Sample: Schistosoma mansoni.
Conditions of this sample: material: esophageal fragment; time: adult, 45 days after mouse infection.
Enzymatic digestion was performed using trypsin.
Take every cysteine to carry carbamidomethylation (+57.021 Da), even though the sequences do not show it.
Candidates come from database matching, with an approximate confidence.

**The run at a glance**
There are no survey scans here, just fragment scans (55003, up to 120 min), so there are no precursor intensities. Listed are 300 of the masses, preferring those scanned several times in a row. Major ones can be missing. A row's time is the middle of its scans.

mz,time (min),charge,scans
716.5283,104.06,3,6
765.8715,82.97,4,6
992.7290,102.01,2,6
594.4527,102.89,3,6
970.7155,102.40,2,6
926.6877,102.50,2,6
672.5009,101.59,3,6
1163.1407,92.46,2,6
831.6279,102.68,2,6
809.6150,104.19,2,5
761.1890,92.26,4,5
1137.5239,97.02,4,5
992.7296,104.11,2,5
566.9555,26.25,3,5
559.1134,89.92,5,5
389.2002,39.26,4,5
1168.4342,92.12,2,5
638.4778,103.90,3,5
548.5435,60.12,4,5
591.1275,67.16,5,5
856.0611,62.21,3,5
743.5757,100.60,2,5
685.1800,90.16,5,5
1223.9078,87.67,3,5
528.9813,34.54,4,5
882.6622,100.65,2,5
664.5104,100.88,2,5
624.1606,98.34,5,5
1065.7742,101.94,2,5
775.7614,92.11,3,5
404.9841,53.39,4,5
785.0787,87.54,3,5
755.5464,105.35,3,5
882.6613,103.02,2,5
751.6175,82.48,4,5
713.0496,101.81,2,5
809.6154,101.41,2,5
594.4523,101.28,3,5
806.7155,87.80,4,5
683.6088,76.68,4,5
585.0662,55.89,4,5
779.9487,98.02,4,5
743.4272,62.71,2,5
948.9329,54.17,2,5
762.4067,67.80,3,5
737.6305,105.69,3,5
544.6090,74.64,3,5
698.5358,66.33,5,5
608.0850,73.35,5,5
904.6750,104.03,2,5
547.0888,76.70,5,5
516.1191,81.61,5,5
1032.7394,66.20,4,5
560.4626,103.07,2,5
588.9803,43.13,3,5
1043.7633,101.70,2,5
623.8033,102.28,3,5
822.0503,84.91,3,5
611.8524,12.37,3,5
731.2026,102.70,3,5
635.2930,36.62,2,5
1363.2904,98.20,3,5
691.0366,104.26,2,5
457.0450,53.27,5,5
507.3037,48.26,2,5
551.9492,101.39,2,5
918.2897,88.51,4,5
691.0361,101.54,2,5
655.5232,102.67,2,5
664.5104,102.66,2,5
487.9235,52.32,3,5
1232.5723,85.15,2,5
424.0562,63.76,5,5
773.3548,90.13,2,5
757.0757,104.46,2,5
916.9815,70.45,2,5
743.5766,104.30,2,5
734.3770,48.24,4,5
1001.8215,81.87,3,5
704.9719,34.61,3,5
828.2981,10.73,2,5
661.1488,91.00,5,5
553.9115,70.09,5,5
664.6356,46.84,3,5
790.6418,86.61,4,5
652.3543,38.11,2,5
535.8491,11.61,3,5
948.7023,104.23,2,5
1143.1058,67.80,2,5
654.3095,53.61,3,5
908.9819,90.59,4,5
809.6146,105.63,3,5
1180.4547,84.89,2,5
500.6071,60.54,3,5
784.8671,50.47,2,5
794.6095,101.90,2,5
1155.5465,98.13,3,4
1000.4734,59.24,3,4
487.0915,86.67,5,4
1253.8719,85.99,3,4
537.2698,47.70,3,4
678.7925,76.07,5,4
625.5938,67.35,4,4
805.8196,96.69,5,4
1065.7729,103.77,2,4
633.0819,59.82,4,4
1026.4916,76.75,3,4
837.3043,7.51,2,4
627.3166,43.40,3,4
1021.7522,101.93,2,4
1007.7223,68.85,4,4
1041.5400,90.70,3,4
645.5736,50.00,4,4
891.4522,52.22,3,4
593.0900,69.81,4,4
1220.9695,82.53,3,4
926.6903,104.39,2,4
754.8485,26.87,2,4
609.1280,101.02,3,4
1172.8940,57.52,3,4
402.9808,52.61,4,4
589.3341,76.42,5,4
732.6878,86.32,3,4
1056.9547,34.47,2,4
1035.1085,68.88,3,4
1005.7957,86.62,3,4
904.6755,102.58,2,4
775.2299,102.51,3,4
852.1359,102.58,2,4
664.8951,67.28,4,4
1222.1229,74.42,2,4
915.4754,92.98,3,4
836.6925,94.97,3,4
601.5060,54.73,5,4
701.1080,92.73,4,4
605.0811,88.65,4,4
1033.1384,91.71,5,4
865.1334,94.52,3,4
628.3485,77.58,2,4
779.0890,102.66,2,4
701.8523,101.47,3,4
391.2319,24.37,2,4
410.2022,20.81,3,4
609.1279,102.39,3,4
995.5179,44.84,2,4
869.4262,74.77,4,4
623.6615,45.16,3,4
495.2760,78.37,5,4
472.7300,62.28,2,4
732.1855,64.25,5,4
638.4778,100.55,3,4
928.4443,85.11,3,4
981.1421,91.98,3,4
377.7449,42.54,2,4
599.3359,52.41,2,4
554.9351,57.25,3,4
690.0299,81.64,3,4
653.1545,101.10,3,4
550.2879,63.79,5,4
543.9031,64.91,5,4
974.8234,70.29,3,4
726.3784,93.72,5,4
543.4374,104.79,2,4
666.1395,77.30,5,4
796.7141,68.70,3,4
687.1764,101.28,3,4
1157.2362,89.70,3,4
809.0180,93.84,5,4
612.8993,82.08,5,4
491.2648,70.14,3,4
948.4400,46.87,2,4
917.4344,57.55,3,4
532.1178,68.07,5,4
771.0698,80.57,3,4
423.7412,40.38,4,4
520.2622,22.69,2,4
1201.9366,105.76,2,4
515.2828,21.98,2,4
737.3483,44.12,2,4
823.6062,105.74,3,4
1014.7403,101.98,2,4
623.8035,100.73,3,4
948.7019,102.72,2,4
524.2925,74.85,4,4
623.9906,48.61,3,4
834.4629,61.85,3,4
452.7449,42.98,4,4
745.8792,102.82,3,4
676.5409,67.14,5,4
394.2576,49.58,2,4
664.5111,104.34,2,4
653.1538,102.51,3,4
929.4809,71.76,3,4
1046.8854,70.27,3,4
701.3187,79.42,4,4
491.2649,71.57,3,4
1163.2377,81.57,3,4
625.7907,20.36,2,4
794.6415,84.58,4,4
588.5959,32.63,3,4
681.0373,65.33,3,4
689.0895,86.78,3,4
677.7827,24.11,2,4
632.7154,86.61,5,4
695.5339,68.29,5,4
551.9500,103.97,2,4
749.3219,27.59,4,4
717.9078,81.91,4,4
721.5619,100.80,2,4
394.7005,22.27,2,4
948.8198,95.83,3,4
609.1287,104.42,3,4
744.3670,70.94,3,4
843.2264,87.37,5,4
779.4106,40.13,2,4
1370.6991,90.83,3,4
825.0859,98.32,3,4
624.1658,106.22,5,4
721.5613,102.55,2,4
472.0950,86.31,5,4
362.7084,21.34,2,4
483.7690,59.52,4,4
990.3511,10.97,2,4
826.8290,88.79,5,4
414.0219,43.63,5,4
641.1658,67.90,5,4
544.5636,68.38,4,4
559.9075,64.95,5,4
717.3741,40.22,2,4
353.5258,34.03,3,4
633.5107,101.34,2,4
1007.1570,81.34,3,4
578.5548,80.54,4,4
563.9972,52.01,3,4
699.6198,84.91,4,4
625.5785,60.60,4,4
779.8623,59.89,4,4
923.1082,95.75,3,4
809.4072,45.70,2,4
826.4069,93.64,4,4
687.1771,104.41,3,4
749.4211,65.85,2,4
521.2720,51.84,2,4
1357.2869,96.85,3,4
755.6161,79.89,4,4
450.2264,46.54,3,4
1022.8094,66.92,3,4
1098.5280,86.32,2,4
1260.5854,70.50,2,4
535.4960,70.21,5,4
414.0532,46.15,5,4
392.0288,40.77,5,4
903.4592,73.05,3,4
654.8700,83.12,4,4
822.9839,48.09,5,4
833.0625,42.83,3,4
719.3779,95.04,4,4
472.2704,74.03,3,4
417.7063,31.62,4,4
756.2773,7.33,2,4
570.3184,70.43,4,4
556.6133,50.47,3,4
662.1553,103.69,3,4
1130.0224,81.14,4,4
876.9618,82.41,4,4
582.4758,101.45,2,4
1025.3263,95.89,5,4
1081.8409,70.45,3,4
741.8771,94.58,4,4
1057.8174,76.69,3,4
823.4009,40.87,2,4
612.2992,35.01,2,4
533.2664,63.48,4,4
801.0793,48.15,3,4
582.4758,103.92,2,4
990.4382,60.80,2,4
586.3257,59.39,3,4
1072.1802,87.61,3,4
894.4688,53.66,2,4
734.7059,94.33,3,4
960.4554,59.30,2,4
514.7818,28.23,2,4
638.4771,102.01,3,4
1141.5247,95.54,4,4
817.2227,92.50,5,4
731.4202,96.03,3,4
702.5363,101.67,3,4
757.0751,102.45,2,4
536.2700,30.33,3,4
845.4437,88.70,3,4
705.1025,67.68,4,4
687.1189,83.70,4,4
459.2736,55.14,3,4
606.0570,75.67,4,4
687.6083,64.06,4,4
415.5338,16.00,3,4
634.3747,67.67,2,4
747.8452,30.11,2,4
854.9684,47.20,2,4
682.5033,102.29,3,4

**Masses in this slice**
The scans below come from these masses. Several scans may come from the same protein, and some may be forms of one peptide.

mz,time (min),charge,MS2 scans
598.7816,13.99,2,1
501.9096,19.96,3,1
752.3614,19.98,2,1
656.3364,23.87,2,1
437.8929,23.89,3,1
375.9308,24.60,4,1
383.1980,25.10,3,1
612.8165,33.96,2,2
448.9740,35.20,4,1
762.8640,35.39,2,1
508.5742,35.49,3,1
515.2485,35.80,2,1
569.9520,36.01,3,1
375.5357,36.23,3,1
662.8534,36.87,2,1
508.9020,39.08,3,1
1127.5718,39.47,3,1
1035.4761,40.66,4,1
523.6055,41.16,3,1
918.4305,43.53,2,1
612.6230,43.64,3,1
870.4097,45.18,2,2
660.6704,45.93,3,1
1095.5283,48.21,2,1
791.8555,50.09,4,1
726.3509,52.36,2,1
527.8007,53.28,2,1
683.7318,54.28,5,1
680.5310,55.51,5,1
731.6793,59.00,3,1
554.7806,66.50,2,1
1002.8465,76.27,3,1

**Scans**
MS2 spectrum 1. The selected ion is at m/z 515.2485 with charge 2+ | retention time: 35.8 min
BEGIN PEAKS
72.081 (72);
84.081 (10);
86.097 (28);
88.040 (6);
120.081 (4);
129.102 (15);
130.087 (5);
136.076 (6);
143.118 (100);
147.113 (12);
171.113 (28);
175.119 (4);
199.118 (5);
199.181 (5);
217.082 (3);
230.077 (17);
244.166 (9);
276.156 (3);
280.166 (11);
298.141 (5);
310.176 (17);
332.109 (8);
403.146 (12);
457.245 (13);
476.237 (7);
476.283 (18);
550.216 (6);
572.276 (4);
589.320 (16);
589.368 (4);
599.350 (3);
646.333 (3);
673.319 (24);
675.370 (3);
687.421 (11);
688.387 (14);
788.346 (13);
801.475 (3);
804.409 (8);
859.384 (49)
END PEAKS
Peak assignments: 147.113 (y1 +K), 310.176 (y2 +Y), 457.245 (y3 +F), 572.276 (y4 +D), 673.319 (y5 +T), 788.346 (y6 +D), 859.384 (y7 +A), 171.113 (b2 +AV), 129.102 (y1-18), 130.087 (y1-17), 143.118 (a2), 217.082 (internal DT), 332.109 (internal DTD), 403.146 (internal ADTD), 72.081 (immonium V), 84.081 (immonium K-17), 88.040 (immonium D), 120.081 (immonium F), 136.076 (immonium Y)
Candidate sequences:
1. AVADTDFYK (very strong, 99%)
Source protein: Putative guanine nucleotide-binding protein beta 1, 4 (G protein beta1, 4) (G4VTR5)

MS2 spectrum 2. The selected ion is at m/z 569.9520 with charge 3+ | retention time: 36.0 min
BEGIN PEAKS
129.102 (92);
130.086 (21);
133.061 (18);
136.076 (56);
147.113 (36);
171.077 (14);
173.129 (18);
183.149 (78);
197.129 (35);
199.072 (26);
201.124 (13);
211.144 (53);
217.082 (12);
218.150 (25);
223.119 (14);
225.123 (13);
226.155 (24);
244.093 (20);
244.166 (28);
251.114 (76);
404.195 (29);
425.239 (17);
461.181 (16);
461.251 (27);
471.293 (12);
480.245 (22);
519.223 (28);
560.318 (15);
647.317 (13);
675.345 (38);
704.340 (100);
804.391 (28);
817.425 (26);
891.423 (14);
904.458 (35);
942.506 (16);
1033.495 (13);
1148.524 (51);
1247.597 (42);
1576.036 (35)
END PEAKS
Peak assignments: 147.113 (y1 +K), 244.166 (y2 +P), 404.195 (y3 +C), 519.223 (y4 +D), 647.317 (y5 +K), 704.340 (y6 +G), 817.425 (y7 +L), 904.458 (y8 +S), 1033.495 (y9 +E), 1148.524 (y10 +D), 1247.597 (y11 +V), 251.114 (b2 +(+42.01)-AH), 461.251 (b4 +PI), 560.318 (b5 +V), 675.345 (b6 +D), 804.391 (b7 +E), 891.423 (b8 +S), 129.102 (y1-18), 130.086 (y1-17), 226.155 (y2-18), 223.119 (a2), 173.129 (internal SL-28), 183.149 (internal PI-28), 199.072 (internal ES-18), 201.124 (internal SL), 211.144 (internal PI), 217.082 (internal ES), 425.239 (internal PIVD), 461.181 (internal GKDC)
Candidate sequences:
1. (+42.01)-AHPIVDESLGKDCPK (very strong, 99%)
Source protein: Geranylgeranyl transferase type-2 subunit beta (G4VI00)

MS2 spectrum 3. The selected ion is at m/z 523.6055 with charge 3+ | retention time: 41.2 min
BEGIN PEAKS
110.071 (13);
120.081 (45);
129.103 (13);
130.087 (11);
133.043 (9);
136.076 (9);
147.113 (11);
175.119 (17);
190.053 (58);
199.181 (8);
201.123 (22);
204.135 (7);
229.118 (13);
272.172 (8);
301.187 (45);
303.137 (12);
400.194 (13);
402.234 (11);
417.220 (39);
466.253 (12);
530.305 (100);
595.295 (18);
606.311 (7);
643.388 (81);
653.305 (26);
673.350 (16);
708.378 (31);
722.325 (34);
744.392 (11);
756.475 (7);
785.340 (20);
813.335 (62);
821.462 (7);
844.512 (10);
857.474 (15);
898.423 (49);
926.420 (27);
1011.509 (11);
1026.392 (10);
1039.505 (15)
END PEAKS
Peak assignments: 175.119 (y1 +R), 417.220 (y3 +NQ), 530.305 (y4 +I), 643.388 (y5 +L), 756.475 (y6 +I), 653.305 (b5), 813.335 (b6 +C), 926.420 (b7 +I), 1039.505 (b8 +L), 400.194 (y3-17), 785.340 (a6), 898.423 (a7), 1011.509 (a8), 120.081 (immonium F), 133.043 (immonium C(cam)), 136.076 (immonium Y)
Candidate sequences:
1. FYRGECILINQR (very strong, 99%)
Source protein: Caspase-3 (C4Q500)
Looks chimeric with: IDAVCHEGEQMILEGHPR/4 at m/z 523.50, with 229.118 (b2), 272.172 (y2), 466.253 (y4), 595.295 (y5), 708.378 (y6), 821.462 (y7)

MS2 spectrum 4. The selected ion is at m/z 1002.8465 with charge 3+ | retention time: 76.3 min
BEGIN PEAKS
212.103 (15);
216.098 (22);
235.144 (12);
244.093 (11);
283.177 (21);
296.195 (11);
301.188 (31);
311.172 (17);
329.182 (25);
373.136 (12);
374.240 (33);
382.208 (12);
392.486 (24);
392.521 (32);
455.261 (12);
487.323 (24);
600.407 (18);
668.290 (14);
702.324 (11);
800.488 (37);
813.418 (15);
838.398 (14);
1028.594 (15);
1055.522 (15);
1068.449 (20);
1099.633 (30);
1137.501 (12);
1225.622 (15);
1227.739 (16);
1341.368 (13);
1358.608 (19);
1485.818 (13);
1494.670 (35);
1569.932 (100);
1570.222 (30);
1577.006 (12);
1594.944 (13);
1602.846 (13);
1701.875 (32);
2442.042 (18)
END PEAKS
Peak assignments: 374.240 (y3 +NLK), 487.323 (y4 +L), 600.407 (y5 +I), 800.488 (y7 +AE), 1028.594 (y9 +LD), 1099.633 (y10 +A), 1227.739 (y11 +K), 1485.818 (y13 +EE), 1701.875 (y15 +SE), 216.098 (b3 +AGS), 329.182 (b4 +I), 311.172 (b4-18), 382.208 (b5-18), 301.188 (a4), 373.136 (internal NEE)
Candidate sequences:
1. AGSIASAVYNEEISEEEKALDAEILNLK (strong, 90%)
Source protein: Putative guanine nucleotide-binding protein beta 1, 4 (G protein beta1, 4) (G4VTR5)
Looks chimeric with: VYPCPYLAYSNALPVVMDDAVGDGEYK/3 at m/z 1002.80, with 668.290 (y6), 838.398 (y8), 1068.449 (y10), 1494.670 (y14)

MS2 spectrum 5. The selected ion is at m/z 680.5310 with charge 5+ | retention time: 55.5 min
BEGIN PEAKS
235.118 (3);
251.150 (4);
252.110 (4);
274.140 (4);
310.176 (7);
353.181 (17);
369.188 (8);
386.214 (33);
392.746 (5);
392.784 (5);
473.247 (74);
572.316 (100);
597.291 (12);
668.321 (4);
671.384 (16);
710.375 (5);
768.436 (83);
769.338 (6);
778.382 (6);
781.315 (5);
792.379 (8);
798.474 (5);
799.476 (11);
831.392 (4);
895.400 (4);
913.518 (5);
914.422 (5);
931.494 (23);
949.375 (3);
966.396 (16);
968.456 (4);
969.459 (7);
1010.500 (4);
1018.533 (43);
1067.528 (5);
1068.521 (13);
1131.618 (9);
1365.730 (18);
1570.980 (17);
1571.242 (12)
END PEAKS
Peak assignments: 386.214 (y3 +PNR), 473.247 (y4 +S), 572.316 (y5 +V), 671.384 (y6 +V), 768.436 (y7 +P), 931.494 (y8 +Y), 1018.533 (y9 +S), 1131.618 (y10 +L), 1365.730 (y12 +PH), 1067.528 (y19^2), 966.396 (b9), 369.188 (y3-17), 949.375 (b9-17), 769.338 (b15-17^2), 235.118 (internal PH), 251.150 (internal LH), 252.110 (internal HN), 274.140 (internal SVS)
Candidate sequences:
1. GQMADKDGYLSVSMADLHNPHLSYPVVSPNR (strong, 90%)
Source protein: Caspase-3 (C4Q500)

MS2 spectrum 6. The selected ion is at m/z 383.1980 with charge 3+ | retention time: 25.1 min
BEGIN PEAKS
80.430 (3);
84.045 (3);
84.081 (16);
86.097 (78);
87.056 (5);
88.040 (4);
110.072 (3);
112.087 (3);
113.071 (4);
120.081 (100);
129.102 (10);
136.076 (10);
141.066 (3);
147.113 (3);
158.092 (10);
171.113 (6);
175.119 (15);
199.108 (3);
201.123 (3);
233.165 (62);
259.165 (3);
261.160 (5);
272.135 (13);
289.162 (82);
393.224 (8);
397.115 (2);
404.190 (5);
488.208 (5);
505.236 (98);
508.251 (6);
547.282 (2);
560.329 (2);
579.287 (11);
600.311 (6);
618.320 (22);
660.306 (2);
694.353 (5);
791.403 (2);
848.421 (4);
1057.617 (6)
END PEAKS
Peak assignments: 147.113 (y1 +K), 547.282 (y4 +DRE), 694.353 (y5 +F), 791.403 (y6 +P), 848.421 (y7 +G), 199.108 (b2 +TP), 129.102 (y1-18), 171.113 (a2), 84.045 (immonium E-18), 84.081 (immonium K-17), 88.040 (immonium D), 112.087 (immonium R-17), 120.081 (immonium F)
Candidate sequences:
1. TPTGPFDREK (very strong, 99%)
Source protein: Putative tropomodulin (G4VJX4)

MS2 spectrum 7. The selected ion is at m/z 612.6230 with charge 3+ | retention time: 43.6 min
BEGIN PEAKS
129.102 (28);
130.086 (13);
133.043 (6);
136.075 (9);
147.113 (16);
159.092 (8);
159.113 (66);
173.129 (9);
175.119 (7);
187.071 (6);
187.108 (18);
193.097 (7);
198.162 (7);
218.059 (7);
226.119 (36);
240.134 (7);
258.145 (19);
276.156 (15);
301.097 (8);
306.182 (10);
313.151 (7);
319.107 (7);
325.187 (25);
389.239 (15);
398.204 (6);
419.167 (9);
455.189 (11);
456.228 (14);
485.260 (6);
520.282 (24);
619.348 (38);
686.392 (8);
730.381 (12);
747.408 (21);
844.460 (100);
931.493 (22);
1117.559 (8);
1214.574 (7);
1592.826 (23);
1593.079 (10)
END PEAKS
Peak assignments: 147.113 (y1 +K), 276.156 (y2 +E), 389.239 (y3 +I), 520.282 (y4 +M), 619.348 (y5 +V), 747.408 (y6 +Q), 844.460 (y7 +P), 931.493 (y8 +S), 1117.559 (y10 +GE), 187.108 (b2 +SV), 129.102 (y1-18), 130.086 (y1-17), 258.145 (y2-18), 730.381 (y6-17), 1214.574 (y11-18), 226.119 (b3-18), 159.113 (a2), 187.071 (internal GE), 218.059 (internal GC), 301.097 (internal GCT-18), 313.151 (internal SPQ), 319.107 (internal GCT), 325.187 (internal PQV), 456.228 (internal PQVM), 133.043 (immonium C(cam))
Candidate sequences:
1. SVGCTVDGESPQVMIEK (very strong, 99%)
Source protein: Large ribosomal subunit protein uL11 (G4V9G5)

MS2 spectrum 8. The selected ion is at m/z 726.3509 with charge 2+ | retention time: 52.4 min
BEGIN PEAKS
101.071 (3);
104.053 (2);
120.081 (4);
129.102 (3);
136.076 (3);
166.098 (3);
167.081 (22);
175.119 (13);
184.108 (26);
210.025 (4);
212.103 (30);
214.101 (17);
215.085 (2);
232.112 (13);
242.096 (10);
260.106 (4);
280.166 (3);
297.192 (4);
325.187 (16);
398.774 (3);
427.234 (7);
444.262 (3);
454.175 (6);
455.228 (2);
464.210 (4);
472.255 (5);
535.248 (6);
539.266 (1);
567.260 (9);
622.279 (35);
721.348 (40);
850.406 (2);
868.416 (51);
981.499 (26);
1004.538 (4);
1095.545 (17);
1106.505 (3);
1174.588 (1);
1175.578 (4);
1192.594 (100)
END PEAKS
Peak assignments: 175.119 (y1 +R), 464.210 (y4 +SSD), 535.248 (y5 +A), 622.279 (y6 +S), 721.348 (y7 +V), 868.416 (y8 +F), 981.499 (y9 +L), 1095.545 (y10 +N), 1192.594 (y11 +P), 260.106 (b2 +QM), 850.406 (y8-18), 539.266 (y10-18^2), 1174.588 (y11-18), 1175.578 (y11-17), 242.096 (b2-18), 454.175 (b4-17), 567.260 (b5-17), 101.071 (a1), 232.112 (a2), 184.108 (internal PN-28), 212.103 (internal PN), 325.187 (internal PNL), 472.255 (internal PNLF), 104.053 (immonium M), 120.081 (immonium F)
Candidate sequences:
1. QMPNLFVSASSDR (very strong, 99%)
Source protein: Putative guanine nucleotide-binding protein beta 1, 4 (G protein beta1, 4) (G4VTR5)

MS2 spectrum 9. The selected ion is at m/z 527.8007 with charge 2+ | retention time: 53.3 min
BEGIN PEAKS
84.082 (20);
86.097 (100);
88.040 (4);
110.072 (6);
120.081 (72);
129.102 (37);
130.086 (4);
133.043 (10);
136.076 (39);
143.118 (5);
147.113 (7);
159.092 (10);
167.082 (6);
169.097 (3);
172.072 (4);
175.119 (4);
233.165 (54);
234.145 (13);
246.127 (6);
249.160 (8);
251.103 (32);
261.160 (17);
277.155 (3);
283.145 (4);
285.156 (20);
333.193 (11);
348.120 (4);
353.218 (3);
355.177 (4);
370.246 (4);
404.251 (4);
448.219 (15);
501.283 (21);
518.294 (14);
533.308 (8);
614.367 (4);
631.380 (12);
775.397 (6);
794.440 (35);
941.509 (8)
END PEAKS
Peak assignments: 234.145 (y2 +KS), 404.251 (y4 +GL), 518.294 (y5 +N), 631.380 (y6 +I), 794.440 (y7 +Y), 941.509 (y8 +F), 261.160 (b2 +LF), 88.040 (y1-18), 233.165 (a2), 172.072 (internal NG), 249.160 (internal YI-28), 277.155 (internal YI), 285.156 (internal ING), 448.219 (internal YING), 84.082 (immonium K-17), 86.097 (immonium L/I), 120.081 (immonium F), 136.076 (immonium Y)
Candidate sequences:
1. LFYINGLKS (very strong, 99%)
Source protein: Caspase-3 (C4Q500)

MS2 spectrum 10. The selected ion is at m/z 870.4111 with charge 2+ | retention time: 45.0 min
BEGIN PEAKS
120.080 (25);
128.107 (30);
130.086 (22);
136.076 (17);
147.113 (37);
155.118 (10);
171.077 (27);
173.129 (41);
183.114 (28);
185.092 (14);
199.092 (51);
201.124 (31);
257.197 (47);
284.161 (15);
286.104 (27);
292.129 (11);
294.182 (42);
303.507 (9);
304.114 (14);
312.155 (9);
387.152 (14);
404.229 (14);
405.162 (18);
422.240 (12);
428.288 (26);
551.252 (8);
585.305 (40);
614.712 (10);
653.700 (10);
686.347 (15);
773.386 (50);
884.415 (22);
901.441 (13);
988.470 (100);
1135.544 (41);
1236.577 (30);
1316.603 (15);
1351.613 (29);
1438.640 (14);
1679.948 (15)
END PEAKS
Peak assignments: 147.113 (y1 +K), 294.182 (y2 +F), 422.240 (y3 +Q), 585.305 (y4 +Y), 686.347 (y5 +T), 773.386 (y6 +S), 901.441 (y7 +Q), 988.470 (y8 +S), 1135.544 (y9 +F), 1236.577 (y10 +T), 1351.613 (y11 +D), 1438.640 (y12 +S), 201.124 (b2 +VT), 130.086 (y1-17), 404.229 (y3-18), 884.415 (y7-17), 183.114 (b2-18), 284.161 (b3-18), 173.129 (a2), 286.104 (internal TSD-18), 292.129 (internal YQ), 304.114 (internal TSD), 405.162 (internal TTSD), 120.080 (immonium F), 136.076 (immonium Y)
Candidate sequences:
1. VTTSDTFSQSTYQFK (very strong, 99%)
Source protein: Smp_010250 (G4LUH0)

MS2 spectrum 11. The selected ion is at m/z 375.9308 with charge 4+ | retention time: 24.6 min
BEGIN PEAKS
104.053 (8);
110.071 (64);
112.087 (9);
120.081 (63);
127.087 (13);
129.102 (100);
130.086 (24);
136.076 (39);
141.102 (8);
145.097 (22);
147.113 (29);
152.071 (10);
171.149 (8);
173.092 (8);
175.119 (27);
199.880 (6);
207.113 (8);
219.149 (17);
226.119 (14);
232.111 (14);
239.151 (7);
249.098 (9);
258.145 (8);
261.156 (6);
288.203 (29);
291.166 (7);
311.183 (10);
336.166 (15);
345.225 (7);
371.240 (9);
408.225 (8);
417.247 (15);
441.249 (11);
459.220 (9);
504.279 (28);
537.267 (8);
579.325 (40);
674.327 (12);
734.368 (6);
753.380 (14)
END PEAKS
Peak assignments: 147.113 (y1 +K), 261.156 (y2 +N), 408.225 (y3 +F), 537.267 (y4 +E), 674.327 (y5 +H), 129.102 (y1-18), 130.086 (y1-17), 104.053 (immonium M), 110.071 (immonium H), 112.087 (immonium R-17), 120.081 (immonium F)
Candidate sequences:
1. NVRPDNMHEFNK (strong, 90%)
Source protein: Histone deacetylase (HDAC1, A5H658)

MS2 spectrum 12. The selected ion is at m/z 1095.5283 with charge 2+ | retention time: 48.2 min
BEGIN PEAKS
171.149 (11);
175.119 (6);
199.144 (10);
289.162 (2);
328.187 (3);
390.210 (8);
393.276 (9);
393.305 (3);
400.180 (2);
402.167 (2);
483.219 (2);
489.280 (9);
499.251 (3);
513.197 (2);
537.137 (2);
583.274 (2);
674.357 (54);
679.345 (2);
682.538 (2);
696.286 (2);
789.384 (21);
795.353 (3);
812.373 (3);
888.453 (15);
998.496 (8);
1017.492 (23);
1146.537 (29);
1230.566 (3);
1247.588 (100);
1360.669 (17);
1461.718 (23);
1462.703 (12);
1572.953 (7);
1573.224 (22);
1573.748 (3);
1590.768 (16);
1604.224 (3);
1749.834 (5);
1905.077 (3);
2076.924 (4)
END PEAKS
Peak assignments: 175.119 (y1 +R), 289.162 (y2 +N), 390.210 (y3 +T), 489.280 (y4 +V), 674.357 (y6 +GQ), 789.384 (y7 +D), 888.453 (y8 +V), 1017.492 (y9 +E), 1146.537 (y10 +E), 1247.588 (y11 +T), 1360.669 (y12 +I), 1461.718 (y13 +T), 1590.768 (y14 +E), 199.144 (b2 +VV), 328.187 (b3 +E), 499.251 (b5 +NG), 1230.566 (y11-17), 583.274 (b6-17), 812.373 (b8-18), 171.149 (a2), 400.180 (internal VENG)
Candidate sequences:
1. VVENGTETITEEVDGQVTNR (very strong, 99%)
Source protein: Putative dnaj homolog subfamily B member 2, 6, 8 (G4VPH9)

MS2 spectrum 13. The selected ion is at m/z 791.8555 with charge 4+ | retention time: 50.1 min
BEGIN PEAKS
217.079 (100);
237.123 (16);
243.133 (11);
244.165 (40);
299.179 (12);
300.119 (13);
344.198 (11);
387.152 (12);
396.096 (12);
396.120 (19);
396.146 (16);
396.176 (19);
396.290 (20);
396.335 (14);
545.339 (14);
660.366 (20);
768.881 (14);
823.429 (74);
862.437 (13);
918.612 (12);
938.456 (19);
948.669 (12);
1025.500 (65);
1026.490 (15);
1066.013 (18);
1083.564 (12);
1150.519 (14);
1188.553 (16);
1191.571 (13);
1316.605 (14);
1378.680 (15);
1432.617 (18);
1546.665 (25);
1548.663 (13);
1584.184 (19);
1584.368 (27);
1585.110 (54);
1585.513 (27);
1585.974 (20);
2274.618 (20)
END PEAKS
Peak assignments: 545.339 (y4), 660.366 (y5 +D), 823.429 (y6 +Y), 938.456 (y7 +D), 1188.553 (y9 +YS), 1316.605 (y10 +Q), 1546.665 (y12 +DD), 217.079 (b2 +SE), 300.119 (b3-18), 387.152 (b4-18), 243.133 (internal EL)
Candidate sequences:
1. SETSESGDELLDINKDDQYSDYDELKR (strong, 90%)
Source protein: Hypotheticial protein (G4VF83)

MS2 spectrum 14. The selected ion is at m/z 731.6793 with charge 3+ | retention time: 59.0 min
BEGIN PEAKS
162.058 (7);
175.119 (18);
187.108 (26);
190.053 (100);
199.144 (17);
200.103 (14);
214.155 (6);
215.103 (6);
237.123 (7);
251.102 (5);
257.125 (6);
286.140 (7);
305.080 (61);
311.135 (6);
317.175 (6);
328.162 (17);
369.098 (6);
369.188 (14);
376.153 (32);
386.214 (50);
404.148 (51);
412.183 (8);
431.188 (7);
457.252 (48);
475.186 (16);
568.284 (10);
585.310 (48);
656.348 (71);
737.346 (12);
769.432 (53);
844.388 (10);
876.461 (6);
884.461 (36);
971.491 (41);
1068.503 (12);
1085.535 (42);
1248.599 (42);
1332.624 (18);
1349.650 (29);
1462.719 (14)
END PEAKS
Peak assignments: 175.119 (y1 +R), 386.214 (y3 +PN), 457.252 (y4 +A), 585.310 (y5 +Q), 656.348 (y6 +A), 769.432 (y7 +L), 884.461 (y8 +D), 971.491 (y9 +S), 1085.535 (y10 +N), 1248.599 (y11 +Y), 1349.650 (y12 +T), 1462.719 (y13 +I), 190.053 (b1 +(+42.01)-M(+15.99)), 305.080 (b2 +D), 404.148 (b3 +V), 475.186 (b4 +A), 844.388 (b7 +QQI), 369.188 (y3-17), 568.284 (y5-17), 1068.503 (y10-17), 1332.624 (y12-17), 162.058 (a1), 376.153 (a3), 187.108 (internal DV-28), 200.103 (internal AQ), 215.103 (internal DV), 257.125 (internal QQ), 286.140 (internal DVA), 328.162 (internal AQQ)
Candidate sequences:
1. (+42.01)-M(+15.99)DVAQQITYNSDLAQAPNR (very strong, 99%)
Source protein: Putative guanine nucleotide-binding protein beta 1, 4 (G protein beta1, 4) (G4VTR5)

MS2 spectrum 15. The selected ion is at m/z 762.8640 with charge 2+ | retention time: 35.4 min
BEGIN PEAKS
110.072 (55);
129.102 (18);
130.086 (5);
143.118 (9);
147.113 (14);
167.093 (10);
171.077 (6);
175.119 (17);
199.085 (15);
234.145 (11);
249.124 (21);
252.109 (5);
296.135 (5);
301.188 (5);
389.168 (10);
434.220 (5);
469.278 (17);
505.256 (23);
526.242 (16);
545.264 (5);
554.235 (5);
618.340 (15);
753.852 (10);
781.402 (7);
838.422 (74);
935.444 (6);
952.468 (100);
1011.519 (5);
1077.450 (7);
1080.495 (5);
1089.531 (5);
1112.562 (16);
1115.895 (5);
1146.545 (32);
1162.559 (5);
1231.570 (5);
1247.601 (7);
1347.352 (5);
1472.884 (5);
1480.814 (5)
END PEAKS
Peak assignments: 175.119 (y1 +R), 434.220 (y3 +CV), 505.256 (y4 +A), 618.340 (y5 +I), 781.402 (y6 +Y), 838.422 (y7 +G), 952.468 (y8 +N), 1089.531 (y9 +H), 545.264 (y9^2), 1146.545 (y10 +G), 1247.601 (y11 +T), 935.444 (y8-17), 554.235 (b5-18), 249.124 (a2), 753.852 (precursor-17^2), 252.109 (internal HN), 296.135 (internal TGH), 110.072 (immonium H)
Candidate sequences:
1. EFTGHNGYIACVR at M+1 (strong, 90%)
Source protein: Putative guanine nucleotide-binding protein beta 1, 4 (G protein beta1, 4) (G4VTR5)

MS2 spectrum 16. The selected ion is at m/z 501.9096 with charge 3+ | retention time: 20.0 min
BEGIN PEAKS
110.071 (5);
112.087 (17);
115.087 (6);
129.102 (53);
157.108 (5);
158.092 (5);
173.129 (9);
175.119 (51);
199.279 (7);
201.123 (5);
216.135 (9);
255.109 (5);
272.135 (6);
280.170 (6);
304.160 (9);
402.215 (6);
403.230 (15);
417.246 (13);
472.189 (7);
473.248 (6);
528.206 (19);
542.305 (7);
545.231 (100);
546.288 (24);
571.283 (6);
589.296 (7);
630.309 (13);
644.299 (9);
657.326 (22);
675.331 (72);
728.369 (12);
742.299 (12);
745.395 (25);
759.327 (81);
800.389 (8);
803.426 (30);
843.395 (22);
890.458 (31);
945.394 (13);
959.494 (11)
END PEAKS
Peak assignments: 175.119 (y1 +R), 304.160 (y2 +E), 403.230 (y3 +V), 280.170 (y4^2 +R), 745.395 (y6 +AD), 959.494 (y8 +VD), 272.135 (b2 +RD), 545.231 (b5 +GTD), 644.299 (b6 +V), 759.327 (b7 +D), 945.394 (b9 +AD), 157.108 (y1-18), 158.092 (y1-17), 542.305 (y4-17), 657.326 (y5-17), 728.369 (y6-17), 843.395 (y7-17), 255.109 (b2-17), 528.206 (b5-17), 742.299 (b7-17), 112.087 (immonium R-17)
Candidate sequences:
1. RDGTDVDADRVER (very strong, 99%)
Source protein: Caspase-3 (C4Q500)
Looks chimeric with: LSKEEIER/2 at m/z 502.27, with 201.123 (b2), 417.246 (y3), 546.288 (y4), 675.331 (y5), 803.426 (y6), 890.458 (y7)

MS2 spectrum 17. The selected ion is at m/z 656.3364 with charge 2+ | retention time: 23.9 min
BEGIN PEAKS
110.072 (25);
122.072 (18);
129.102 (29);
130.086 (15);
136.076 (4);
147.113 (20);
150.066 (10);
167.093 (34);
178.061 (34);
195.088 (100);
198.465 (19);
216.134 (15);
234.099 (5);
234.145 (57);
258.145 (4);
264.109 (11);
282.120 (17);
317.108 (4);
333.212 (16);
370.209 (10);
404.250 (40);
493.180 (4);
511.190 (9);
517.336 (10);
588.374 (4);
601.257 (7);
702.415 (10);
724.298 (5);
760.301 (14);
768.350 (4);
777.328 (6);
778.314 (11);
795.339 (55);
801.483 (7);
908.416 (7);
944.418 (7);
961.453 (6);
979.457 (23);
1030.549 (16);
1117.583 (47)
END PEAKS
Peak assignments: 147.113 (y1 +K), 234.145 (y2 +S), 333.212 (y3 +V), 404.250 (y4 +A), 517.336 (y5 +I), 588.374 (y6 +A), 702.415 (y7 +N), 801.483 (y8 +V), 1030.549 (y10 +ND), 1117.583 (y11 +S), 195.088 (b2 +GH), 282.120 (b3 +S), 511.190 (b5 +ND), 724.298 (b7 +VN), 795.339 (b8 +A), 908.416 (b9 +I), 979.457 (b10 +A), 129.102 (y1-18), 130.086 (y1-17), 216.134 (y2-18), 264.109 (b3-18), 493.180 (b5-18), 777.328 (b8-18), 778.314 (b8-17), 961.453 (b10-18), 167.093 (a2), 258.145 (internal AVS), 317.108 (internal SND), 370.209 (internal NAIA), 110.072 (immonium H)
Candidate sequences:
1. GHSNDVNAIAVSK (very strong, 99%)
Source protein: Putative guanine nucleotide-binding protein beta 1, 4 (G protein beta1, 4) (G4VTR5)

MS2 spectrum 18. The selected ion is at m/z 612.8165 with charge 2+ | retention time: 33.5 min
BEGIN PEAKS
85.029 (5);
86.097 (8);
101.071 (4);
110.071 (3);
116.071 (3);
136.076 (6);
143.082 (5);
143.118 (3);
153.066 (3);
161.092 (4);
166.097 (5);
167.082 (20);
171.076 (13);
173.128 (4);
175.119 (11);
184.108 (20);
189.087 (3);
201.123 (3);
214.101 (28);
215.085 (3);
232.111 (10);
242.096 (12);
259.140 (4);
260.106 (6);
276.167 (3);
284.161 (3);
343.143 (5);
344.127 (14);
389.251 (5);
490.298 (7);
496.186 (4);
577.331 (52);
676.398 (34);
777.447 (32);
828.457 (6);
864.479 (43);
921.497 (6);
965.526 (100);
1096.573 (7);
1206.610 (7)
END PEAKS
Peak assignments: 175.119 (y1 +R), 276.167 (y2 +T), 389.251 (y3 +L), 490.298 (y4 +T), 577.331 (y5 +S), 676.398 (y6 +V), 777.447 (y7 +T), 864.479 (y8 +S), 965.526 (y9 +T), 1096.573 (y10 +M), 260.106 (b2 +QM), 259.140 (y2-17), 242.096 (b2-18), 343.143 (b3-18), 344.127 (b3-17), 101.071 (a1), 232.111 (a2), 161.092 (internal TS-28), 171.076 (internal TS-18), 173.128 (internal TV-28), 189.087 (internal TS), 201.123 (internal TV), 86.097 (immonium L/I)
Candidate sequences:
1. QMTSTVSTLTR (very strong, 99%)
Source protein: Caspase-3 (C4Q500)

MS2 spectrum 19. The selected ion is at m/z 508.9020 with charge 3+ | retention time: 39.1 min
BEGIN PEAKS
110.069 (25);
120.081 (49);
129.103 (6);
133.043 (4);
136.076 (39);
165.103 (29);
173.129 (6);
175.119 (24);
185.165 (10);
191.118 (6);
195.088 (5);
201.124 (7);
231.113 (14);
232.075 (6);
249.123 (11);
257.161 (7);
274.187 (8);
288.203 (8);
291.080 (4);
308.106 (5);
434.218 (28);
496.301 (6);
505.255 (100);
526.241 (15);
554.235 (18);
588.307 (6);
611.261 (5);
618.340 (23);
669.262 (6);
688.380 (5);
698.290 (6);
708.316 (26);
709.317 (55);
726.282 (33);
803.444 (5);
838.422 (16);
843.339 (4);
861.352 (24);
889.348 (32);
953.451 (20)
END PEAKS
Peak assignments: 175.119 (y1 +R), 274.187 (y2 +V), 434.218 (y3 +C), 505.255 (y4 +A), 618.340 (y5 +I), 838.422 (y7 +GY), 953.451 (y8 +N(+0.98)), 257.161 (y2-17), 554.235 (b5-18), 669.262 (b6-18), 726.282 (b7-18), 889.348 (b8-18), 249.123 (a2), 195.088 (internal GH), 232.075 (internal AC), 110.069 (immonium H), 120.081 (immonium F), 133.043 (immonium C(cam)), 136.076 (immonium Y)
Candidate sequences:
1. EFTGHN(+0.98)GYIACVR (very strong, 99%)
Source protein: Putative guanine nucleotide-binding protein beta 1, 4 (G protein beta1, 4) (G4VTR5)

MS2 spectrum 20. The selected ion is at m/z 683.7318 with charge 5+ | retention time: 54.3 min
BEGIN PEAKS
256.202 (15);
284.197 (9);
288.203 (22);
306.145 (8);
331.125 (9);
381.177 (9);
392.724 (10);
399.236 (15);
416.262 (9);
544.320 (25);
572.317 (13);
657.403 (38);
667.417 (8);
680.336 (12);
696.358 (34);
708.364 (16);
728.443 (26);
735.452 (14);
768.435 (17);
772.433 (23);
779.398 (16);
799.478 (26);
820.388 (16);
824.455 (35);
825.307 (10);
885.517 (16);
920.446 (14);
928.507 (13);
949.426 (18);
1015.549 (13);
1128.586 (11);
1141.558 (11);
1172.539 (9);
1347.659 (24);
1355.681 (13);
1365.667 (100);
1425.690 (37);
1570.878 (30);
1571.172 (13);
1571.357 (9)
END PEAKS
Peak assignments: 572.317 (y5), 768.435 (y7 +PV), 779.398 (y21^3), 680.336 (precursor-17^5)
Candidate sequences:
1. GQMADKDGYLSVSM(+15.99)ADLHNPHLSYPVVSPNR (very weak, 30%)
2. GQM(+15.99)ADKDGYLSVSMADLHNPHLSYPVVSPNR (very weak, 25%)
The fragments leave the site open.
Source protein: Caspase-3 (C4Q500), if the peptide is right
Looks chimeric with: IANEAHGHVGADLASLCSEAALQQIR/4 at m/z 683.60, with 288.203 (y2), 416.262 (y3), 544.320 (y4), 657.403 (y5), 728.443 (y6), 799.478 (y7), 1015.549 (y9), 1172.539 (b12)

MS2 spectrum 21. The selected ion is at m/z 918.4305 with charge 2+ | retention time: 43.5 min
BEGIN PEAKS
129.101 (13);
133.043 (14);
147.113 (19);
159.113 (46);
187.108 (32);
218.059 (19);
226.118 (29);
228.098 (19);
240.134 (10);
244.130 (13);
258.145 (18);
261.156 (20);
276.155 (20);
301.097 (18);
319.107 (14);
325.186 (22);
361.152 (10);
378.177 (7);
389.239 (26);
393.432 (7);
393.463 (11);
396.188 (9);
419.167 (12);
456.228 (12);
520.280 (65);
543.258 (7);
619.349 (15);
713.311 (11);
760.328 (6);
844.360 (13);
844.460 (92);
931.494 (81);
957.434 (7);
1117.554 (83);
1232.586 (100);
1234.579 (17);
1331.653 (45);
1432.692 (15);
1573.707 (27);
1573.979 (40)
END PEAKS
Same neutral mass as scan 7, in a different charge state and at about the same time. Recurring here: that scan's y1, y2, y3, y4, y5, y7, y8 and y10.
Peak assignments: 147.113 (y1 +K), 276.155 (y2 +E), 389.239 (y3 +I), 520.280 (y4 +M), 619.349 (y5 +V), 844.460 (y7 +PQ), 931.494 (y8 +S), 1117.554 (y10 +GE), 1232.586 (y11 +D), 1331.653 (y12 +V), 1432.692 (y13 +T), 187.108 (b2 +SV), 244.130 (b3 +G), 129.101 (y1-18), 258.145 (y2-18), 226.118 (b3-18), 159.113 (a2), 218.059 (internal GC), 301.097 (internal GCT-18), 319.107 (internal GCT), 325.186 (internal PQV), 361.152 (internal CTV), 456.228 (internal PQVM), 133.043 (immonium C(cam))
Candidate sequences:
1. SVGCTVDGESPQVMIEK (very strong, 99%)
Source protein: Large ribosomal subunit protein uL11 (G4V9G5)

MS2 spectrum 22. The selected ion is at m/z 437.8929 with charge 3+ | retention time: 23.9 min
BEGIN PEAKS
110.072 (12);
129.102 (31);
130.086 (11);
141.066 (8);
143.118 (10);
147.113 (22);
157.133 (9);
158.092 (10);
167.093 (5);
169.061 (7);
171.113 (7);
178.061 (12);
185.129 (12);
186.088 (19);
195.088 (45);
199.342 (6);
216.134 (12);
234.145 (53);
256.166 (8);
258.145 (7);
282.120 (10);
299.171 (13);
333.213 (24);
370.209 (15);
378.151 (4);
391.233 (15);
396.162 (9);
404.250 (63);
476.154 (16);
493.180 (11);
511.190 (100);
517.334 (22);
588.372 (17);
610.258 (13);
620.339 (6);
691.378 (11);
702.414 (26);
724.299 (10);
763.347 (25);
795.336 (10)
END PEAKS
The same neutral mass as scan 17, at another charge and at about the same time. Recurring here: that scan's b8, y1, y2, y3, y4, y5, y6 and y7.
Peak assignments: 147.113 (y1 +K), 234.145 (y2 +S), 333.213 (y3 +V), 404.250 (y4 +A), 517.334 (y5 +I), 588.372 (y6 +A), 702.414 (y7 +N), 195.088 (b2 +GH), 282.120 (b3 +S), 396.162 (b4 +N), 511.190 (b5 +D), 610.258 (b6 +V), 724.299 (b7 +N), 795.336 (b8 +A), 129.102 (y1-18), 130.086 (y1-17), 216.134 (y2-18), 378.151 (b4-18), 493.180 (b5-18), 167.093 (a2), 143.118 (internal AV-28), 157.133 (internal AI-28), 158.092 (internal NA-28), 171.113 (internal AV), 185.129 (internal AI), 186.088 (internal NA), 256.166 (internal AIA), 258.145 (internal AVS), 299.171 (internal NAI), 370.209 (internal NAIA), 110.072 (immonium H)
Candidate sequences:
1. GHSNDVNAIAVSK (very strong, 99%)
Source protein: Putative guanine nucleotide-binding protein beta 1, 4 (G protein beta1, 4) (G4VTR5)

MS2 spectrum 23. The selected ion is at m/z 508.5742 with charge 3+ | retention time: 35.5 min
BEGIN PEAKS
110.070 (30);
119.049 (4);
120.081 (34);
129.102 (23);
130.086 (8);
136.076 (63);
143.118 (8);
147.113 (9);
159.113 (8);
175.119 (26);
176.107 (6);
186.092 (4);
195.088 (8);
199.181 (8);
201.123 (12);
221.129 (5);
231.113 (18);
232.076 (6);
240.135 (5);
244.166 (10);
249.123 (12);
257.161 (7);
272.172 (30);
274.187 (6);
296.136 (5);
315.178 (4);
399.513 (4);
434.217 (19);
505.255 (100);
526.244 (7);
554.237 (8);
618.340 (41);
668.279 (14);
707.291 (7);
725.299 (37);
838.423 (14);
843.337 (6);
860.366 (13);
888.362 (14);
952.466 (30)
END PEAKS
Relative to scan 19, the neutral mass is about 0.98 Da lighter. Shared peaks include that scan's y1, y2, y3, y4, y5 and y7. Moved by the same mass: scan 19's y8 to 952.466.
Peak assignments: 175.119 (y1 +R), 274.187 (y2 +V), 434.217 (y3 +C), 505.255 (y4 +A), 618.340 (y5 +I), 838.423 (y7 +GY), 952.466 (y8 +N), 257.161 (y2-17), 554.237 (b5-18), 668.279 (b6-18), 725.299 (b7-18), 888.362 (b8-18), 249.123 (a2), 195.088 (internal GH), 232.076 (internal AC), 296.136 (internal TGH), 110.070 (immonium H), 120.081 (immonium F), 136.076 (immonium Y)
Candidate sequences:
1. EFTGHNGYIACVR (very strong, 99%)
Source protein: Putative guanine nucleotide-binding protein beta 1, 4 (G protein beta1, 4) (G4VTR5)

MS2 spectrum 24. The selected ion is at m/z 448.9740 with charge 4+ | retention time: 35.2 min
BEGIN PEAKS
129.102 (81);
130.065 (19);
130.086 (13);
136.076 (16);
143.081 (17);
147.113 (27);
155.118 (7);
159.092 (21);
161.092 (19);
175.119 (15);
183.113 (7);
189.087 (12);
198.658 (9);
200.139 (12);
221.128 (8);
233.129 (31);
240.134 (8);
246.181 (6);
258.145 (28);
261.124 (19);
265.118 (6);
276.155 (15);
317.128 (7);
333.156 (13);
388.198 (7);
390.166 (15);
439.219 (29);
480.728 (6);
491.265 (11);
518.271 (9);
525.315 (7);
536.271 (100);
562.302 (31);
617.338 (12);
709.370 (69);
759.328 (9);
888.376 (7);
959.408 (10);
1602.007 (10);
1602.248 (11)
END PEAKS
Peak assignments: 147.113 (y1 +K), 276.155 (y2 +E), 439.219 (y3 +Y), 536.271 (y4 +P), 200.139 (b2 +AK), 129.102 (y1-18), 130.086 (y1-17), 258.145 (y2-18), 183.113 (b2-17), 390.166 (internal PYE), 136.076 (immonium Y), 159.092 (immonium W)
Candidate sequences:
1. AKAEKDWEEAVPYEK (strong, 90%)
Source protein: Putative tropomodulin (G4VJX4)

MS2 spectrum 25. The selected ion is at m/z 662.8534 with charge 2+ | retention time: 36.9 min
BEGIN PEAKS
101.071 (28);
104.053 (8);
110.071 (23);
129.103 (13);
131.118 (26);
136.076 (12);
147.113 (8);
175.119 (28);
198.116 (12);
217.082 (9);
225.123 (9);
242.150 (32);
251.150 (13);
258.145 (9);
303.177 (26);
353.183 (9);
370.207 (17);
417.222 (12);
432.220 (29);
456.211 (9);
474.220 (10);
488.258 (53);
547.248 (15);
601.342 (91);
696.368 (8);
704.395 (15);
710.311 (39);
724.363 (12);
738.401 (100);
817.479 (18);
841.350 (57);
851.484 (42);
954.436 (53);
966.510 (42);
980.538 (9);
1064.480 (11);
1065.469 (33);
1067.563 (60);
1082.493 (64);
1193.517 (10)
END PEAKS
Peak assignments: 175.119 (y1 +R), 303.177 (y2 +Q), 417.222 (y3 +N), 488.258 (y4 +A), 601.342 (y5 +L), 738.401 (y6 +H), 851.484 (y7 +L), 966.510 (y8 +D), 1067.563 (y9 +T), 258.145 (b3 +SGI), 474.220 (b5 +TD), 724.363 (b7 +LH), 456.211 (b5-18), 696.368 (a7), 217.082 (internal TD), 251.150 (internal LH), 101.071 (immonium Q), 110.071 (immonium H)
Candidate sequences:
1. SGITDLHLANQR (very strong, 99%)
Source protein: Putative tropomodulin (G4VJX4)
Looks chimeric with: IQQLMYDEQR/2 at m/z 662.32, with 242.150 (b2), 370.207 (b3), 432.220 (y3), 547.248 (y4), 710.311 (y5), 841.350 (y6), 954.436 (y7), 1082.493 (y8)

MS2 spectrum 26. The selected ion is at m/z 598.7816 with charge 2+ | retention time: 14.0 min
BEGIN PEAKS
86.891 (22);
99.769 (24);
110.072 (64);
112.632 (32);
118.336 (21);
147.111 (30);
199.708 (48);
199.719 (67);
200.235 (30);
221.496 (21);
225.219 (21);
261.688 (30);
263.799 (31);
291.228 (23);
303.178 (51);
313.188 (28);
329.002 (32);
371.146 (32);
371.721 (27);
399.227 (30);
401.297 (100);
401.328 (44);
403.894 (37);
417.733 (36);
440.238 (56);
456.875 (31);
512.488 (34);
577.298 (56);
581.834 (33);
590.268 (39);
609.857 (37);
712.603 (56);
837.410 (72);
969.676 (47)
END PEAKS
Peak assignments: 303.178 (y3 +AGR), 440.238 (y4 +H), 577.298 (y5 +H), 837.410 (y7 +PY), 590.268 (precursor-17^2), 110.072 (immonium H)
Candidate sequences:
1. QSGSPYHHAGR (strong, 90%)
Source protein: Putative dnaj homolog subfamily B member 2, 6, 8 (G4VPH9)

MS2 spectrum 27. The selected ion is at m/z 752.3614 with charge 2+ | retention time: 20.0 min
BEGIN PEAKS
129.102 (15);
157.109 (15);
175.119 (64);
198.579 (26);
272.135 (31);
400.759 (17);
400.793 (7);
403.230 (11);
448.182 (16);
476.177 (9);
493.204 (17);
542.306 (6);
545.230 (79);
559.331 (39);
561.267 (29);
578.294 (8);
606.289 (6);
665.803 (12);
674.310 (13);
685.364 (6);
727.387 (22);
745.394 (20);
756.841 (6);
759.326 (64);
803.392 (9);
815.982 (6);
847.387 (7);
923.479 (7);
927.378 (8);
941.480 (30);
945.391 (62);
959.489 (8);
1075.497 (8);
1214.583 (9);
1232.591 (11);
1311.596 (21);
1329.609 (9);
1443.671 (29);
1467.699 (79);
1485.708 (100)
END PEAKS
The same neutral mass as scan 16, at another charge and at about the same time. Recurring here: scan 16's b2, b5, b7, b9, y1, y3, y6 and y8.
Peak assignments: 175.119 (y1 +R), 403.230 (y3 +VE), 559.331 (y4 +R), 745.394 (y6 +AD), 959.489 (y8 +VD), 1232.591 (y11 +GTD), 674.310 (y12^2 +D), 272.135 (b2 +RD), 545.230 (b5 +GTD), 759.326 (b7 +VD), 945.391 (b9 +AD), 1329.609 (b12 +RVE), 157.109 (y1-18), 542.306 (y4-17), 727.387 (y6-18), 941.480 (y8-18), 1214.583 (y11-18), 665.803 (y12-17^2), 927.378 (b9-18), 1311.596 (b12-18)
Candidate sequences:
1. RDGTDVDADRVER (very strong, 99%)
Source protein: Caspase-3 (C4Q500)

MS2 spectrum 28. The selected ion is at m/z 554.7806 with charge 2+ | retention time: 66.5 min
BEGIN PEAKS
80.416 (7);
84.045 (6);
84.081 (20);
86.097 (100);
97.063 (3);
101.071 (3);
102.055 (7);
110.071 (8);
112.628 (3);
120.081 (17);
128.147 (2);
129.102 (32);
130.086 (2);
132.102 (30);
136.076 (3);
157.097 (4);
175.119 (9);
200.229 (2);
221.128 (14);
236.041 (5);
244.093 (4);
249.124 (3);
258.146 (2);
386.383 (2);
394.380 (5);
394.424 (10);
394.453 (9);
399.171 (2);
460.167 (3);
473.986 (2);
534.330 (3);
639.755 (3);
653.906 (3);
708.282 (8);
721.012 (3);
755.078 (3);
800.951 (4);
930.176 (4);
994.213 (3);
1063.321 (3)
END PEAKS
Peak assignments: 132.102 (y1 +L), 249.124 (b2 +TF), 708.282 (b6), 221.128 (a2), 129.102 (internal GV-28), 157.097 (internal GV), 244.093 (internal NE), 460.167 (internal TDNE), 84.045 (immonium E-18), 86.097 (immonium L/I), 102.055 (immonium E), 120.081 (immonium F)
Candidate sequences:
1. TFTDNELGVL (strong, 90%)
Source protein: NADH dehydrogenase [ubiquinone] 1 beta subcomplex subunit 2, mitochondrial (A0A5K4FDZ4)

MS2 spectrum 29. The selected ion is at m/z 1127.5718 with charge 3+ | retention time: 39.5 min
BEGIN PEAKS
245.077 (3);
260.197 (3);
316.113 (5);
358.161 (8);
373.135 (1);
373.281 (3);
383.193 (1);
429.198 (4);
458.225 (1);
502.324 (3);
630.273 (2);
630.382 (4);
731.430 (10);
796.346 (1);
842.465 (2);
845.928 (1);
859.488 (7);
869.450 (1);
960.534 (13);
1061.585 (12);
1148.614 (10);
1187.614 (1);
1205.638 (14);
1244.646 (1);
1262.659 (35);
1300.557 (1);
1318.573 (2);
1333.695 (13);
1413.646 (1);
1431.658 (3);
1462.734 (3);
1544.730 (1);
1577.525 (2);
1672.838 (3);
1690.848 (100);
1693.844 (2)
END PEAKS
Peak assignments: no ion series assigned
Candidate sequences: unknown

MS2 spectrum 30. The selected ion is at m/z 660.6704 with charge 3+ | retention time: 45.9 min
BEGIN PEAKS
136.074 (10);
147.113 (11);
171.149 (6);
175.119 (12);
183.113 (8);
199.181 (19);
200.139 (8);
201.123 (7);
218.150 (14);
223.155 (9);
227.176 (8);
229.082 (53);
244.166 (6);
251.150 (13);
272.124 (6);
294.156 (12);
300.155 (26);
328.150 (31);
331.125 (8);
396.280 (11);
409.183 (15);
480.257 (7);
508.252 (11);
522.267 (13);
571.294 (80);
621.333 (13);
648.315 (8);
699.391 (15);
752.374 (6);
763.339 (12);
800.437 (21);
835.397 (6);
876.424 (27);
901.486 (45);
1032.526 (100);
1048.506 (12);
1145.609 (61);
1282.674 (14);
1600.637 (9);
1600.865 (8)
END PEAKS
Peak assignments: 175.119 (y1 +R), 571.294 (y5), 699.391 (y6 +K), 800.437 (y7 +T), 901.486 (y8 +T), 1032.526 (y9 +M), 1145.609 (y10 +L), 1282.674 (y11 +H), 229.082 (b2 +(+42.01)-GE), 328.150 (b3 +V), 835.397 (b8), 508.252 (y9-17^2), 300.155 (a3), 223.155 (internal HL-28), 251.150 (internal HL), 272.124 (internal VDG), 294.156 (internal GVH), 409.183 (internal DGVH)
Candidate sequences:
1. (+42.01)-GEVVDGVHLMTTKPNQGR (very strong, 99%)
Source protein: Caspase-3 (C4Q500)

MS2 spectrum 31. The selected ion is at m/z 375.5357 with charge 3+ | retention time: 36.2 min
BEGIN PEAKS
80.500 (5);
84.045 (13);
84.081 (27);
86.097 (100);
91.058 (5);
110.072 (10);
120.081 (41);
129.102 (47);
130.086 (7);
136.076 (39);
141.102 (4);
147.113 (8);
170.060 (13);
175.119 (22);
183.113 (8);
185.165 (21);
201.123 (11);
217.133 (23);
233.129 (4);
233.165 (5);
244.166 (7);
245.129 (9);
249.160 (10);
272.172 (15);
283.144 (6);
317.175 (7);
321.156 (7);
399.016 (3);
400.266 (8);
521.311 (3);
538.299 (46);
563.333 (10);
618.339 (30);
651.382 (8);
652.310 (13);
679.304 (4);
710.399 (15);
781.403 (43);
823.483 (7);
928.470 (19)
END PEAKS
Peak assignments: 175.119 (y1 +R), 272.172 (y2 +P), 400.266 (y3 +K), 618.339 (y5 +SM), 781.403 (y6 +Y), 928.470 (y7 +F), 84.081 (immonium K-17), 120.081 (immonium F), 136.076 (immonium Y)
Candidate sequences:
1. VPFYSMKPR (very strong, 99%)
Source protein: NADH dehydrogenase [ubiquinone] 1 beta subcomplex subunit 2, mitochondrial (A0A5K4FDZ4)

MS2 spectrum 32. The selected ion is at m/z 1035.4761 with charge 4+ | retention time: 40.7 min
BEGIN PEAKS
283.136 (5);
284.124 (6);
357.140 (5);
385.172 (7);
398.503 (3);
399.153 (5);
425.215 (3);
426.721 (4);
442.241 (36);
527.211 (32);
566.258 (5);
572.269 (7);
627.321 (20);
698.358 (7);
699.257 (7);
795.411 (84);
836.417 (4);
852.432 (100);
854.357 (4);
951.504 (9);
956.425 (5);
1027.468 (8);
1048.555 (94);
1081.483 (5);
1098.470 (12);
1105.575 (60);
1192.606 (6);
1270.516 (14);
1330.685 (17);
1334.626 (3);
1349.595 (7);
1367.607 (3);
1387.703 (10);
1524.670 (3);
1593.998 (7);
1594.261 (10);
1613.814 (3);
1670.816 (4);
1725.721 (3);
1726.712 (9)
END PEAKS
Peak assignments: no ion series assigned
Candidate sequences: unidentified

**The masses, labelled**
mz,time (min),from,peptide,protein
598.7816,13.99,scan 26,QSGSPYHHAGR,"Putative dnaj homolog subfamily B member 2, 6, 8 (G4VPH9)"
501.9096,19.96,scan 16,RDGTDVDADRVER,Caspase-3 (C4Q500)
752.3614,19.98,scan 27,RDGTDVDADRVER,Caspase-3 (C4Q500)
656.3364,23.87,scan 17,GHSNDVNAIAVSK,"Putative guanine nucleotide-binding protein beta 1, 4 (G protein beta1, 4) (G4VTR5)"
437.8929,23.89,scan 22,GHSNDVNAIAVSK,"Putative guanine nucleotide-binding protein beta 1, 4 (G protein beta1, 4) (G4VTR5)"
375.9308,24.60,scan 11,NVRPDNMHEFNK,HDAC1
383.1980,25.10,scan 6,TPTGPFDREK,Putative tropomodulin (G4VJX4)
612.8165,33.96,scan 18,QMTSTVSTLTR,Caspase-3 (C4Q500)
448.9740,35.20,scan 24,AKAEKDWEEAVPYEK,Putative tropomodulin (G4VJX4)
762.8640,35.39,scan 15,EFTGHNGYIACVR at M+1,"Putative guanine nucleotide-binding protein beta 1, 4 (G protein beta1, 4) (G4VTR5)"
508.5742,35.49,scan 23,EFTGHNGYIACVR,"Putative guanine nucleotide-binding protein beta 1, 4 (G protein beta1, 4) (G4VTR5)"
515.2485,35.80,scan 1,AVADTDFYK,"Putative guanine nucleotide-binding protein beta 1, 4 (G protein beta1, 4) (G4VTR5)"
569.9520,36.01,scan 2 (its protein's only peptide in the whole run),(+42.01)-AHPIVDESLGKDCPK,Geranylgeranyl transferase type-2 subunit beta (G4VI00) (rests on one peptide)
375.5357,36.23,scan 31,VPFYSMKPR,"NADH dehydrogenase [ubiquinone] 1 beta subcomplex subunit 2, mitochondrial (A0A5K4FDZ4)"
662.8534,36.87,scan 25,SGITDLHLANQR,Putative tropomodulin (G4VJX4)
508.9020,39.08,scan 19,EFTGHN(+0.98)GYIACVR,"Putative guanine nucleotide-binding protein beta 1, 4 (G protein beta1, 4) (G4VTR5)"
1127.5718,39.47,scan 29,unassigned,-
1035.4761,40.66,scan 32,unassigned,-
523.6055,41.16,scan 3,FYRGECILINQR,Caspase-3 (C4Q500)
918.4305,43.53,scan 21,SVGCTVDGESPQVMIEK,Large ribosomal subunit protein uL11 (G4V9G5)
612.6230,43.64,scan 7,SVGCTVDGESPQVMIEK,Large ribosomal subunit protein uL11 (G4V9G5)
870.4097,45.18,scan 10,VTTSDTFSQSTYQFK,Smp_010250 (G4LUH0)
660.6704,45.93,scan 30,(+42.01)-GEVVDGVHLMTTKPNQGR,Caspase-3 (C4Q500)
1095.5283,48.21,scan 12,VVENGTETITEEVDGQVTNR,"Putative dnaj homolog subfamily B member 2, 6, 8 (G4VPH9)"
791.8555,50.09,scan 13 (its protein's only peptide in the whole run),SETSESGDELLDINKDDQYSDYDELKR,Hypotheticial protein (G4VF83) (rests on one peptide)
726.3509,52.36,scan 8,QMPNLFVSASSDR,"Putative guanine nucleotide-binding protein beta 1, 4 (G protein beta1, 4) (G4VTR5)"
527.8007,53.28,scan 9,LFYINGLKS,Caspase-3 (C4Q500)
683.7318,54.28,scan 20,GQMADKDGYLSVSM(+15.99)ADLHNPHLSYPVVSPNR (only a guess),"Caspase-3 (C4Q500), if the peptide is right"
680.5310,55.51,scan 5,GQMADKDGYLSVSMADLHNPHLSYPVVSPNR,Caspase-3 (C4Q500)
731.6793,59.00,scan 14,(+42.01)-M(+15.99)DVAQQITYNSDLAQAPNR,"Putative guanine nucleotide-binding protein beta 1, 4 (G protein beta1, 4) (G4VTR5)"
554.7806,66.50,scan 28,TFTDNELGVL,"NADH dehydrogenase [ubiquinone] 1 beta subcomplex subunit 2, mitochondrial (A0A5K4FDZ4)"
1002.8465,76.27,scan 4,AGSIASAVYNEEISEEEKALDAEILNLK,"Putative guanine nucleotide-binding protein beta 1, 4 (G protein beta1, 4) (G4VTR5)"

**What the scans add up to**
- Scans 1, 4, 8, 14, 15, 17, 19, 22 and 23: 6 peptides of Putative guanine nucleotide-binding protein beta 1, 4 (G protein beta1, 4) (G4VTR5). These scans cover residues 1-47, 56-64, 170-182 and 214-239 of its 376 residues.
- Scans 3, 5, 9, 16, 18, 27 and 30: 6 peptides of Caspase-3 (C4Q500). These scans cover residues 2-50, 54-65, 76-88 and 277-296 of its 296 residues. Scan 20 may belong here too.
- Scans 6, 24 and 25: 3 peptides of Putative tropomodulin (G4VJX4). These scans cover residues 58-67, 76-90 and 288-299 of its 357 residues.
- Scans 12 and 26: 2 peptides of Putative dnaj homolog subfamily B member 2, 6, 8 (G4VPH9). These scans cover residues 144-154 and 238-257 of its 270 residues.
- Scans 28 and 31: 2 peptides of NADH dehydrogenase [ubiquinone] 1 beta subcomplex subunit 2, mitochondrial (A0A5K4FDZ4). These scans cover residues 28-36 and 87-96 of its 96 residues.